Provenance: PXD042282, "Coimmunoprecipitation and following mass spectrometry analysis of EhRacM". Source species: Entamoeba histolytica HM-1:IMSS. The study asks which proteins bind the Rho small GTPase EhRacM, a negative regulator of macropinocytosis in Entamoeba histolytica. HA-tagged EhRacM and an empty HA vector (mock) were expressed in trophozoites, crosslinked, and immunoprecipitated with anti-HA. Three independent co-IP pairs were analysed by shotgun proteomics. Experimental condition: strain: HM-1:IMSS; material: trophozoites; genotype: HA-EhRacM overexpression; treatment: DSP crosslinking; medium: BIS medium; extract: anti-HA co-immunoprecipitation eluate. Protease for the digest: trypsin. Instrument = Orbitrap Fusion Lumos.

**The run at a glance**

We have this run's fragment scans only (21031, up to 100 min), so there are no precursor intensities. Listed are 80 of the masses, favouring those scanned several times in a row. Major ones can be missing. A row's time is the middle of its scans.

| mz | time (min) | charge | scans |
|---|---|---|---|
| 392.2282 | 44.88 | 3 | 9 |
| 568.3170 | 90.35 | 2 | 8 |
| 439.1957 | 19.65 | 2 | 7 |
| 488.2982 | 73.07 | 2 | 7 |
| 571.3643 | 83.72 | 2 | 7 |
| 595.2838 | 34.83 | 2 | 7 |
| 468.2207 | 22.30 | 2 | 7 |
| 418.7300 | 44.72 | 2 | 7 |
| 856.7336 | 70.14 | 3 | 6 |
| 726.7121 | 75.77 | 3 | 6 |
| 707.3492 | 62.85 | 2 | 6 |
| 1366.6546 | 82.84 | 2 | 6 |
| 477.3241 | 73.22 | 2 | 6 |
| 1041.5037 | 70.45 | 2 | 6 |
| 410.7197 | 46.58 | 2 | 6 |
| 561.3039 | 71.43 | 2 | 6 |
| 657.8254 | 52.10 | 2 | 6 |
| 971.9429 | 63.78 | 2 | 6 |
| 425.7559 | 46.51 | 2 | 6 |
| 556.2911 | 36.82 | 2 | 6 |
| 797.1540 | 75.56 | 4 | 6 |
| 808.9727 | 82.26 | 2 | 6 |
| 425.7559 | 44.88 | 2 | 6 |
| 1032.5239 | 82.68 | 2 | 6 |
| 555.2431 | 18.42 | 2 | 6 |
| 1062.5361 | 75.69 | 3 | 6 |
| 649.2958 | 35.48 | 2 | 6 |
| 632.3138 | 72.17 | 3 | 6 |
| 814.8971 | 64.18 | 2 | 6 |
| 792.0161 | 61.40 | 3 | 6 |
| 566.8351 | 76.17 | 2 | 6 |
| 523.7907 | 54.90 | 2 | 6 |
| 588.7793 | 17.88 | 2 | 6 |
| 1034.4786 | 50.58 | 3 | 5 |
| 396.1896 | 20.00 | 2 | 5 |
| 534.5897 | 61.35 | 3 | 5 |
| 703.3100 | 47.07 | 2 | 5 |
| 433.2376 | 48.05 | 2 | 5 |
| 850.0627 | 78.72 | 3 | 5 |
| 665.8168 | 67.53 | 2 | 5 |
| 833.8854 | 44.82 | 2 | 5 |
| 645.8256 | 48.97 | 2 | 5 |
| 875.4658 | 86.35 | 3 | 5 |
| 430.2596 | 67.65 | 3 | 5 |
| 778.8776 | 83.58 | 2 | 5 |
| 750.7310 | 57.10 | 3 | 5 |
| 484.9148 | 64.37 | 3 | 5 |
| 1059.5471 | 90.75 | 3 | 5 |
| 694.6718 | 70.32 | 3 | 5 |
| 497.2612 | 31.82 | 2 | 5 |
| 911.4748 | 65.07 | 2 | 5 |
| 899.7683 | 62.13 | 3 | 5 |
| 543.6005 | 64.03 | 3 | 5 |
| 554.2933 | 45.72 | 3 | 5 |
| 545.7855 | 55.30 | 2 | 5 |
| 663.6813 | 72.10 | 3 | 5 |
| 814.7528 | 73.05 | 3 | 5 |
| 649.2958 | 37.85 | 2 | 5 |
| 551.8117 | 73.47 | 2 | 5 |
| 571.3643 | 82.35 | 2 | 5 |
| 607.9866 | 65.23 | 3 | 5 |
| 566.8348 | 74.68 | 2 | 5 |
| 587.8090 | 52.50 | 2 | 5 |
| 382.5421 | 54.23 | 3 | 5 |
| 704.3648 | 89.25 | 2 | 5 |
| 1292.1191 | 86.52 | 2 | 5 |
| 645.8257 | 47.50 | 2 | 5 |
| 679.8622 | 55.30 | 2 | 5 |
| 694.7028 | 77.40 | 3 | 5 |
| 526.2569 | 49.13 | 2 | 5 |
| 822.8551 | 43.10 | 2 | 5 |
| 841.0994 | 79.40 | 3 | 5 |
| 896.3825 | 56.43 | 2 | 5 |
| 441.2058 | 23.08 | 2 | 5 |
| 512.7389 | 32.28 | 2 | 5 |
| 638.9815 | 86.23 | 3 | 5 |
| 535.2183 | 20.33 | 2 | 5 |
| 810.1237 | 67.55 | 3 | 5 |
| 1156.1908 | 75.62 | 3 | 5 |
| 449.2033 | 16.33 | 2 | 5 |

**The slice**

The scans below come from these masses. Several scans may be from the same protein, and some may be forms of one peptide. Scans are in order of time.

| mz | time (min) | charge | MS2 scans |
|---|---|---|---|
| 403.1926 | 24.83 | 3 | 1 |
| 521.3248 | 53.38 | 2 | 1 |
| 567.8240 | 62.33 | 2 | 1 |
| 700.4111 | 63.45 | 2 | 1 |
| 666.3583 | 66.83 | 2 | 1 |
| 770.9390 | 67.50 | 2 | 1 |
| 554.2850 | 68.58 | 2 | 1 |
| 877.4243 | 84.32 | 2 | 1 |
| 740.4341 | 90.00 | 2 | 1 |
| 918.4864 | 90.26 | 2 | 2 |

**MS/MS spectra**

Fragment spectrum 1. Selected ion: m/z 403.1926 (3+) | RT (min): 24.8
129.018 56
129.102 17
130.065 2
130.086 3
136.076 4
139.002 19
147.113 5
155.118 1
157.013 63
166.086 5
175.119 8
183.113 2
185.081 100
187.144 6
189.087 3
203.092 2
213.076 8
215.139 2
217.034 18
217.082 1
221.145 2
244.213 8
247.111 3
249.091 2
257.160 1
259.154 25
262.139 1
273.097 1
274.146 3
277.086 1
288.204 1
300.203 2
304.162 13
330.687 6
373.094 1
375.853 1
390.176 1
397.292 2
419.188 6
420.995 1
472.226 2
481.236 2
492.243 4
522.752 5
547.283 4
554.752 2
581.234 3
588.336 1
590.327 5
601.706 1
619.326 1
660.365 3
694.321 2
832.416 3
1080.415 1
Match: VM(ox)EGDLKDER (probable)
Source protein: Importin, putative (EHI_001760, C4M5I7)
Peaks accounted for: 175.119 (y1+), 304.162 (y2+), 419.188 (y3+), 547.283 (y4+), 274.146 (y4++), 660.365 (y5+), 330.687 (y5++), 832.416 (y7+), 481.236 (y8++), 554.752 (y9++), 247.111 (b2+), 472.226 (y8-H2O++), 522.752 (y9-CH4SO++), 183.113 (b2-CH4SO+)

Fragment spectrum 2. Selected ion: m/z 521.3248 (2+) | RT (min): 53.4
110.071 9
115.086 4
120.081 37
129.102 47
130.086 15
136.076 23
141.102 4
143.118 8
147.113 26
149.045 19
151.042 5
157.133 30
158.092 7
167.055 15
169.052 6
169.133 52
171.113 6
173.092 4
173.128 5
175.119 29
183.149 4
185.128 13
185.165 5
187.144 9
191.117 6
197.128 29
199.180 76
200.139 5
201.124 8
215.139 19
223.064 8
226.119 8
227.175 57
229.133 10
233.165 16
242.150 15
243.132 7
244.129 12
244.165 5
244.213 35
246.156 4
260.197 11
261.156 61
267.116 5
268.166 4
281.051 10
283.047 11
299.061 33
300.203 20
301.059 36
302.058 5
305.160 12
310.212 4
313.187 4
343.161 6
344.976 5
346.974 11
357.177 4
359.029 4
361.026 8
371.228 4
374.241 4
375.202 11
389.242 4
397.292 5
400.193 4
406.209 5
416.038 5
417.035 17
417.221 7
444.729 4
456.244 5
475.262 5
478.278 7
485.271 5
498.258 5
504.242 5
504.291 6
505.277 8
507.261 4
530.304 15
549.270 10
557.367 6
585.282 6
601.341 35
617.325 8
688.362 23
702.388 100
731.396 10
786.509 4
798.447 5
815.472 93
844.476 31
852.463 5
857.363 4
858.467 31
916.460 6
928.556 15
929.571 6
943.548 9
Match: ILITAIQNR (secure)
Source protein: Importin, putative (EHI_001760, C4M5I7)
Peaks accounted for: 175.119 (y1+), 417.221 (y3+), 530.304 (y4+), 601.341 (y5+), 702.388 (y6+), 815.472 (y7+), 928.556 (y8+), 227.175 (b2+), 158.092 (y1-NH3+), 400.193 (y3-NH3+), 798.447 (y7-NH3+), 199.180 (a2+), 313.187 (internal AIQ)

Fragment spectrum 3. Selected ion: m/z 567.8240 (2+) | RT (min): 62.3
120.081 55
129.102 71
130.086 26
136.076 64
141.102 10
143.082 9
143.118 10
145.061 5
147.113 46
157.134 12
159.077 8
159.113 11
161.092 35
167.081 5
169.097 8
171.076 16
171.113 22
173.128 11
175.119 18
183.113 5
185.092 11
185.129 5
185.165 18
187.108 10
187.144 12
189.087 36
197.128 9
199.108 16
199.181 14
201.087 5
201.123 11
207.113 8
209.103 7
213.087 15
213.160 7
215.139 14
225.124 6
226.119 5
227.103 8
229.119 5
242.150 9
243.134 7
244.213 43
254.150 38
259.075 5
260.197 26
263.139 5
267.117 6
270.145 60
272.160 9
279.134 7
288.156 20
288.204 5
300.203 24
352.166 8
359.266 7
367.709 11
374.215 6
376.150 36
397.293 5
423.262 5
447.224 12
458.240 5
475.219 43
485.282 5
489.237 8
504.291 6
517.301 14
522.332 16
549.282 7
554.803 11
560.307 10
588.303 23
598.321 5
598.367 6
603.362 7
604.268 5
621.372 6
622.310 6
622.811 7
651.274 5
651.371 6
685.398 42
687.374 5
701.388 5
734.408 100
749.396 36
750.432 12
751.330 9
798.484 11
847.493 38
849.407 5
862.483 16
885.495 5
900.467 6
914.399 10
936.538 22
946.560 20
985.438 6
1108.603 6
Match: TSVLPDYVIK (secure)
Source protein: Importin, putative (EHI_001760, C4M5I7)
Peaks accounted for: 147.113 (y1+), 260.197 (y2+), 359.266 (y3+), 522.332 (y4+), 734.408 (y6+), 367.709 (y6++), 847.493 (y7+), 946.560 (y8+), 517.301 (y9++), 189.087 (b2+), 288.156 (b3+), 129.102 (y1-H2O+), 130.086 (y1-NH3+), 171.076 (b2-H2O+), 270.145 (b3-H2O+), 161.092 (a2+), 376.150 (internal PDY), 475.219 (internal PDYV), 489.237 (internal LPDY), 588.303 (internal PDYVI), 136.076 (Y immonium)

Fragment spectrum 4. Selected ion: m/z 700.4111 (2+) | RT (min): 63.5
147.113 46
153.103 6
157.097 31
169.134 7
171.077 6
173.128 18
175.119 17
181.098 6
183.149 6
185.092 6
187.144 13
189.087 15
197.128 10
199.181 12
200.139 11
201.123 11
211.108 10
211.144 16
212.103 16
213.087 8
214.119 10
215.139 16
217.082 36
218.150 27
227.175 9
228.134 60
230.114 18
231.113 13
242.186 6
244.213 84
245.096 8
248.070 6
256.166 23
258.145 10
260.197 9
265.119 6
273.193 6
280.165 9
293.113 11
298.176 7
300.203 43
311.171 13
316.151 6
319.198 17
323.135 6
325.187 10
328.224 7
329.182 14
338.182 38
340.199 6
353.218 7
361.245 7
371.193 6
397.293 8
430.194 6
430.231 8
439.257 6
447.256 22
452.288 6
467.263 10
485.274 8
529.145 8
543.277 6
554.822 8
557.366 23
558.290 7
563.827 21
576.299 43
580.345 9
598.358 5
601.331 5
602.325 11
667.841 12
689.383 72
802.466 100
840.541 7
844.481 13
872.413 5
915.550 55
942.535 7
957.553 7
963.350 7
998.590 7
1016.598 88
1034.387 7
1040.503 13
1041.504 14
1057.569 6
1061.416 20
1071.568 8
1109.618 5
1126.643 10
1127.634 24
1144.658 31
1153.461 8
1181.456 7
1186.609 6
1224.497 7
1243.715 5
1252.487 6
Match: GVVQTIIIEQTAK (secure)
Source protein: Importin, putative (EHI_001760, C4M5I7)
Peaks accounted for: 147.113 (y1+), 218.150 (y2+), 319.198 (y3+), 447.256 (y4+), 576.299 (y5+), 689.383 (y6+), 802.466 (y7+), 915.550 (y8+), 1016.598 (y9+), 1144.658 (y10+), 1243.715 (y11+), 157.097 (b2+), 256.166 (b3+), 485.274 (b5+), 598.358 (b6+), 200.139 (y2-H2O+), 201.123 (y2-NH3+), 430.231 (y4-NH3+), 558.290 (y5-H2O+), 998.590 (y9-H2O+), 1126.643 (y10-H2O+), 1127.634 (y10-NH3+), 563.827 (y10-H2O++), 467.263 (b5-H2O+), 580.345 (b6-H2O+), 199.181 (internal II-CO), 212.103 (internal QT-H2O), 227.175 (internal II), 228.134 (internal VQ), 230.114 (internal QT), 311.171 (internal VQT-H2O), 328.224 (internal TII), 329.182 (internal VQT), 371.193 (internal IEQ), 430.194 (internal EQTA)
Apparently also in the isolation window: LTEDQLVANIER/2 at m/z 700.87, with 175.119 (y1+), 215.139 (b2+), 602.325 (y5+), 942.535 (y8+), 1057.569 (y9+), 1186.609 (y10+)

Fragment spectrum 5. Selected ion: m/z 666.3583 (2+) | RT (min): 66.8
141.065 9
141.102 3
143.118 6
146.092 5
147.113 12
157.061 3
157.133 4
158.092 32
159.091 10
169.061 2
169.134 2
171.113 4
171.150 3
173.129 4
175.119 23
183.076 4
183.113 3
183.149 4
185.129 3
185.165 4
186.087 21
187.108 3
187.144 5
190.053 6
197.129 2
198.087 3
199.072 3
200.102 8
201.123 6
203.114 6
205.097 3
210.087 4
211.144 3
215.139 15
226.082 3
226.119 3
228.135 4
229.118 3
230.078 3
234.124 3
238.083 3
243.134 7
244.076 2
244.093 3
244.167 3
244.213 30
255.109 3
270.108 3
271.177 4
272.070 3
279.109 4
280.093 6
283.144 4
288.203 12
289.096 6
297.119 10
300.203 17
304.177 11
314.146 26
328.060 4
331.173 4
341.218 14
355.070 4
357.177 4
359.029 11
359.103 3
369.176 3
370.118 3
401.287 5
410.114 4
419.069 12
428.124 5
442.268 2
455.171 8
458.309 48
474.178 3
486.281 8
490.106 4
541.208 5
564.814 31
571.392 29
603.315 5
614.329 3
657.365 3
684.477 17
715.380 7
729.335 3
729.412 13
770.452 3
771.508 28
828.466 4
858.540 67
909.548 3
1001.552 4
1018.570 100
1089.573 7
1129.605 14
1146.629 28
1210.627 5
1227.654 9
Match: NAQC(cam)SSLIGLIR (secure)
Source protein: Importin, putative (EHI_001760, C4M5I7)
Peaks accounted for: 175.119 (y1+), 288.203 (y2+), 401.287 (y3+), 458.309 (y4+), 571.392 (y5+), 684.477 (y6+), 771.508 (y7+), 858.540 (y8+), 1018.570 (y9+), 1146.629 (y10+), 186.087 (b2+), 314.146 (b3+), 474.178 (b4+), 271.177 (y2-NH3+), 1001.552 (y9-NH3+), 1129.605 (y10-NH3+), 564.814 (y10-H2O++), 169.061 (b2-NH3+), 297.119 (b3-NH3+), 158.092 (a2+), 143.118 (internal IG-CO), 171.113 (internal IG), 173.129 (internal SL-CO), 183.113 (internal SL-H2O), 200.102 (internal AQ), 201.123 (internal SL), 289.096 (internal QC(cam))

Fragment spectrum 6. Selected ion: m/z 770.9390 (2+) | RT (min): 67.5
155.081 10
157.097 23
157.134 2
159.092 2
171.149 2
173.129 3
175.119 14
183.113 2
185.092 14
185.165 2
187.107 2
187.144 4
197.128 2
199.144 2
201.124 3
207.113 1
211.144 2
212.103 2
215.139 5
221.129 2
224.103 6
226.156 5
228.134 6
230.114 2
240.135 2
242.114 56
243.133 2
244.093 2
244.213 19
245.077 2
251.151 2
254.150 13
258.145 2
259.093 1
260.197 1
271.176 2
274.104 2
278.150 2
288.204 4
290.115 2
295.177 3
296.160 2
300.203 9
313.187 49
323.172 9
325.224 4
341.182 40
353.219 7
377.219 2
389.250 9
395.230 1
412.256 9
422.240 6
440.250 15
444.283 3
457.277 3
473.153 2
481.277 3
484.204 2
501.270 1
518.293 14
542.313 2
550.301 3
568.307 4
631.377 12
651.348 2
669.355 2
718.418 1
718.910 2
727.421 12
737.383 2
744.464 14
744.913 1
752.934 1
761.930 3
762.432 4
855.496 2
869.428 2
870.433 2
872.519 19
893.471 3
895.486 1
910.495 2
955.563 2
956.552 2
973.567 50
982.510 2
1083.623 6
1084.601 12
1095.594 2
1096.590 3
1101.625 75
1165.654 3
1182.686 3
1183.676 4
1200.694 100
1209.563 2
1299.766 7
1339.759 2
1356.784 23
Match: SPGVVQTQLIETLR (secure)
Source protein: Importin, putative (EHI_001760, C4M5I7)
Peaks accounted for: 175.119 (y1+), 288.204 (y2+), 389.250 (y3+), 518.293 (y4+), 631.377 (y5+), 744.464 (y6+), 872.519 (y7+), 973.567 (y8+), 1101.625 (y9+), 1200.694 (y10+), 1299.766 (y11+), 1356.784 (y12+), 727.421 (y13++), 185.092 (b2+), 242.114 (b3+), 341.182 (b4+), 440.250 (b5+), 568.307 (b6+), 669.355 (b7+), 910.495 (b9+), 271.176 (y2-NH3+), 501.270 (y4-NH3+), 855.496 (y7-NH3+), 955.563 (y8-H2O+), 1083.623 (y9-H2O+), 1084.601 (y9-NH3+), 542.313 (y9-H2O++), 1182.686 (y10-H2O+), 1183.676 (y10-NH3+), 1339.759 (y12-NH3+), 718.418 (y13-H2O++), 718.910 (y13-NH3++), 224.103 (b3-H2O+), 323.172 (b4-H2O+), 422.240 (b5-H2O+), 550.301 (b6-H2O+), 651.348 (b7-H2O+), 893.471 (b9-NH3+), 157.097 (a2+), 313.187 (a4+), 412.256 (a5+), 761.930 (precursor-H2O++), 762.432 (precursor-NH3++), 155.081 (internal PG), 171.149 (internal VV-CO), 187.144 (internal TL-CO), 197.128 (internal TL-H2O), 199.144 (internal VV), 212.103 (internal QT-H2O), 215.139 (internal TL), 228.134 (internal VQ), 230.114 (internal QT), 243.133 (internal IE), 254.150 (internal PGV), 353.219 (internal PGVV), 481.277 (internal PGVVQ)

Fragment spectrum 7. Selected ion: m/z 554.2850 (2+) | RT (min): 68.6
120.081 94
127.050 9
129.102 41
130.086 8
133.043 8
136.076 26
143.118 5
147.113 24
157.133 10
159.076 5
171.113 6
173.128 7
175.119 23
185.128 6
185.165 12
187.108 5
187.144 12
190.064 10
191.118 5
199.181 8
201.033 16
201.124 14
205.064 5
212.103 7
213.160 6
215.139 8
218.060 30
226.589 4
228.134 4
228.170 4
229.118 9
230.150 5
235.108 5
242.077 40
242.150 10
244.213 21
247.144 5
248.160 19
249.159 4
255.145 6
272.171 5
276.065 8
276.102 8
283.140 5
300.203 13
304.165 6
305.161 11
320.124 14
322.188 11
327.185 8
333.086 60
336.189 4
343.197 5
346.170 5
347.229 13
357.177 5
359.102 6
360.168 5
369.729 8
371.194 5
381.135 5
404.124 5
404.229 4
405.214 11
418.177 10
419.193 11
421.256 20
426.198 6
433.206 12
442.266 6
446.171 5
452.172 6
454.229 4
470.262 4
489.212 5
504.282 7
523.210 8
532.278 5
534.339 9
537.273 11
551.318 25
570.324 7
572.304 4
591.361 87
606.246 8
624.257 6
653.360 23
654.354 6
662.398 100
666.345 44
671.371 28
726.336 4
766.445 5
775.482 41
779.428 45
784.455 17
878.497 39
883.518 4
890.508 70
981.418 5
Match: GC(cam)DLAGIVFR (secure)
Source protein: Importin, putative (EHI_001760, C4M5I7)
Peaks accounted for: 175.119 (y1+), 322.188 (y2+), 421.256 (y3+), 534.339 (y4+), 591.361 (y5+), 662.398 (y6+), 775.482 (y7+), 890.508 (y8+), 218.060 (b2+), 333.086 (b3+), 446.171 (b4+), 305.161 (y2-NH3+), 404.229 (y3-NH3+), 190.064 (a2+), 418.177 (a4+), 242.150 (internal LAG), 357.177 (internal DLAG), 120.081 (F immonium), 133.043 (C(cam) immonium)

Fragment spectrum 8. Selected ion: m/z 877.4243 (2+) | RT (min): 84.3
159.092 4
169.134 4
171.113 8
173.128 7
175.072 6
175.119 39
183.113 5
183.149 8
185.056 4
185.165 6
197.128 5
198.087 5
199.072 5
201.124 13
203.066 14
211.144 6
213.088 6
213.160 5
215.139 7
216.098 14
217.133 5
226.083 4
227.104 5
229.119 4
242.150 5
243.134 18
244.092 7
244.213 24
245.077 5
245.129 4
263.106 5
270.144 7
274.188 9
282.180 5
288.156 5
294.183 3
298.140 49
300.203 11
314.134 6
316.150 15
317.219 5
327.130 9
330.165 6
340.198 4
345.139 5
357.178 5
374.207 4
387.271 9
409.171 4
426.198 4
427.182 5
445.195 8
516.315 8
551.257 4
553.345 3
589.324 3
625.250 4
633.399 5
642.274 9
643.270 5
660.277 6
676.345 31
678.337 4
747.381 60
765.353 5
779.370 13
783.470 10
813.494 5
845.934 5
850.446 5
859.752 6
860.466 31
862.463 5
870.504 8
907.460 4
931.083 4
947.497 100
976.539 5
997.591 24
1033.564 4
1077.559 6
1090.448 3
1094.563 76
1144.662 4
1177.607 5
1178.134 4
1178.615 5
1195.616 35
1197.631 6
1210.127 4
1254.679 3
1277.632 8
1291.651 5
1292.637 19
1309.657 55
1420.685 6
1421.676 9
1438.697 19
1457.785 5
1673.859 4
Match: DSLENTFSLAC(cam)ELVR (secure)
Source protein: Importin, putative (EHI_001760, C4M5I7)
Peaks accounted for: 175.119 (y1+), 274.188 (y2+), 387.271 (y3+), 516.315 (y4+), 676.345 (y5+), 747.381 (y6+), 860.466 (y7+), 947.497 (y8+), 1094.563 (y9+), 1195.616 (y10+), 1309.657 (y11+), 1438.697 (y12+), 203.066 (b2+), 316.150 (b3+), 445.195 (b4+), 660.277 (b6+), 1177.607 (y10-H2O+), 1291.651 (y11-H2O+), 1292.637 (y11-NH3+), 1420.685 (y12-H2O+), 1421.676 (y12-NH3+), 185.056 (b2-H2O+), 298.140 (b3-H2O+), 427.182 (b4-H2O+), 642.274 (b6-H2O+), 175.072 (a2+), 288.156 (a3+), 173.128 (internal SL-CO), 183.113 (internal SL-H2O), 185.165 (internal LV-CO), 198.087 (internal NT-H2O), 201.124 (internal SL), 213.160 (internal LV), 215.139 (internal LE-CO), 216.098 (internal NT), 226.083 (internal EN-H2O), 243.134 (internal LE), 244.092 (internal EN), 327.130 (internal ENT-H2O), 330.165 (internal SLE), 345.139 (internal ENT), 357.178 (internal LEN), 1178.615 (y10-H2O+ 13C)
Apparently also in the isolation window: ATPVLDNTVSVSGIDEYSPLAVIDR/3 at m/z 877.79, with 270.144 (b3+), 783.470 (y7+), 870.504 (y8+), 1033.564 (y9+), 1277.632 (y11+)

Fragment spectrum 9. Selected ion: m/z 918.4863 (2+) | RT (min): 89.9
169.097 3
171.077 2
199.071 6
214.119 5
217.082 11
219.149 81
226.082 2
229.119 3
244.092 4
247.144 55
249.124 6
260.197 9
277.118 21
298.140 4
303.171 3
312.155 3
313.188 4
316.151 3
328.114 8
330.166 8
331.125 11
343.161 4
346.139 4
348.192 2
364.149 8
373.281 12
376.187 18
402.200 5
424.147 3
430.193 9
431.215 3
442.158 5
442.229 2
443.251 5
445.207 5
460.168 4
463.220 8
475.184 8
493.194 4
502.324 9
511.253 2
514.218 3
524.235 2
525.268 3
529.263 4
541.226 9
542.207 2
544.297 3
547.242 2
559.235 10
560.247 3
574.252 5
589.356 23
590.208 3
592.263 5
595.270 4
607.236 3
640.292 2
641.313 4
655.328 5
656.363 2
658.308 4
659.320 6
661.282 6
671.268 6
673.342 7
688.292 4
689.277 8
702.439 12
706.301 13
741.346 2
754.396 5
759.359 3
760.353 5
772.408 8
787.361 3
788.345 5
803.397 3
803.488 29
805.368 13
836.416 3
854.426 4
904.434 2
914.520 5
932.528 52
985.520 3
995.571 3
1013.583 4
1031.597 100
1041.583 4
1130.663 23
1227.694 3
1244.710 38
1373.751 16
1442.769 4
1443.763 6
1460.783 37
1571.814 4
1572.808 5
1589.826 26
Match: VFESENVVETLSELIK (secure)
Source protein: Importin, putative (EHI_001760, C4M5I7)
Peaks accounted for: 260.197 (y2+), 373.281 (y3+), 502.324 (y4+), 589.356 (y5+), 702.439 (y6+), 803.488 (y7+), 932.528 (y8+), 1031.597 (y9+), 1130.663 (y10+), 1244.710 (y11+), 1373.751 (y12+), 1460.783 (y13+), 1589.826 (y14+), 247.144 (b2+), 376.187 (b3+), 463.220 (b4+), 592.263 (b5+), 706.301 (b6+), 805.368 (b7+), 904.434 (b8+), 914.520 (y8-H2O+), 1013.583 (y9-H2O+), 1442.769 (y13-H2O+), 1443.763 (y13-NH3+), 1571.814 (y14-H2O+), 1572.808 (y14-NH3+), 445.207 (b4-H2O+), 574.252 (b5-H2O+), 688.292 (b6-H2O+), 689.277 (b6-NH3+), 787.361 (b7-H2O+), 788.345 (b7-NH3+), 219.149 (a2+), 348.192 (a3+), 199.071 (internal ES-H2O), 214.119 (internal NV), 217.082 (internal ES), 226.082 (internal EN-H2O), 229.119 (internal VE), 244.092 (internal EN), 249.124 (internal FE-CO), 277.118 (internal FE), 312.155 (internal VET-H2O), 313.188 (internal NVV), 330.166 (internal VET), 331.125 (internal SEN), 343.161 (internal ENV), 346.139 (internal FES-H2O), 364.149 (internal FES), 430.193 (internal SENV), 431.215 (internal ETLS), 442.229 (internal ENVV), 443.251 (internal VETL), 460.168 (internal ESEN), 493.194 (internal FESE)

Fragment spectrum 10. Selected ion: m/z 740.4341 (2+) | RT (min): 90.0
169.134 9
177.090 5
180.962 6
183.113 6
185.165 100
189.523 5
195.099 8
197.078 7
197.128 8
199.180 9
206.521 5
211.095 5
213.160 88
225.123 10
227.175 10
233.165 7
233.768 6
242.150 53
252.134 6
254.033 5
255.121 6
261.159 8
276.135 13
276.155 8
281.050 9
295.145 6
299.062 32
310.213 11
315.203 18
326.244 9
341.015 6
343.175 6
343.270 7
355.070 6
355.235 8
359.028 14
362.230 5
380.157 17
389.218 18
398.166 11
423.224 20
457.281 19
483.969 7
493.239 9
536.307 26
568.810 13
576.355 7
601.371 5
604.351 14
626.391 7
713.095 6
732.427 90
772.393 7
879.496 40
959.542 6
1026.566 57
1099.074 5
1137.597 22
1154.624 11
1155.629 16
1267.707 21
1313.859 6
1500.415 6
Match: VILQFFPVLFEK (secure)
Source protein: Importin, putative (EHI_001760, C4M5I7)
Peaks accounted for: 276.155 (y2+), 423.224 (y3+), 536.307 (y4+), 732.427 (y6+), 879.496 (y7+), 1026.566 (y8+), 1154.624 (y9+), 1267.707 (y10+), 213.160 (b2+), 326.244 (b3+), 601.371 (b5+), 1137.597 (y9-NH3+), 568.810 (y9-H2O++), 185.165 (a2+), 169.134 (internal PV-CO), 197.128 (internal PV), 199.180 (internal IL-CO), 227.175 (internal IL), 233.165 (internal LF-CO), 242.150 (internal LQ), 261.159 (internal LF), 276.135 (internal QF), 295.145 (internal FF), 310.213 (internal PVL), 355.235 (internal ILQ), 389.218 (internal LQF), 457.281 (internal FPVL), 1155.629 (y9+ 13C)

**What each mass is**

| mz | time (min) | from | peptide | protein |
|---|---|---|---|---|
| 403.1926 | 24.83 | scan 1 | VM(ox)EGDLKDER | Importin, putative (C4M5I7) |
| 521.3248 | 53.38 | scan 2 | ILITAIQNR | Importin, putative (C4M5I7) |
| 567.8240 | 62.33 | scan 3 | TSVLPDYVIK | Importin, putative (C4M5I7) |
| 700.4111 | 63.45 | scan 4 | GVVQTIIIEQTAK | Importin, putative (C4M5I7) |
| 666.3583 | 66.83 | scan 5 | NAQC(cam)SSLIGLIR | Importin, putative (C4M5I7) |
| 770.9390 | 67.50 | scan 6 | SPGVVQTQLIETLR | Importin, putative (C4M5I7) |
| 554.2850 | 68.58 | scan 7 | GC(cam)DLAGIVFR | Importin, putative (C4M5I7) |
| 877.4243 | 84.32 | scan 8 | DSLENTFSLAC(cam)ELVR | Importin, putative (C4M5I7) |
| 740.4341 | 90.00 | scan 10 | VILQFFPVLFEK | Importin, putative (C4M5I7) |
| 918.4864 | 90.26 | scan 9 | VFESENVVETLSELIK | Importin, putative (C4M5I7) |

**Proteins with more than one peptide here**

- Scans 1, 2, 3, 4, 5, 6, 7, 8, 9 and 10: 10 peptides of Importin, putative (EHI_001760, C4M5I7). These scans cover residues 93-106, 178-186, 239-250, 317-328, 458-467, 474-483, 537-552, 640-654, 941-950 and 964-976 of its 980 residues.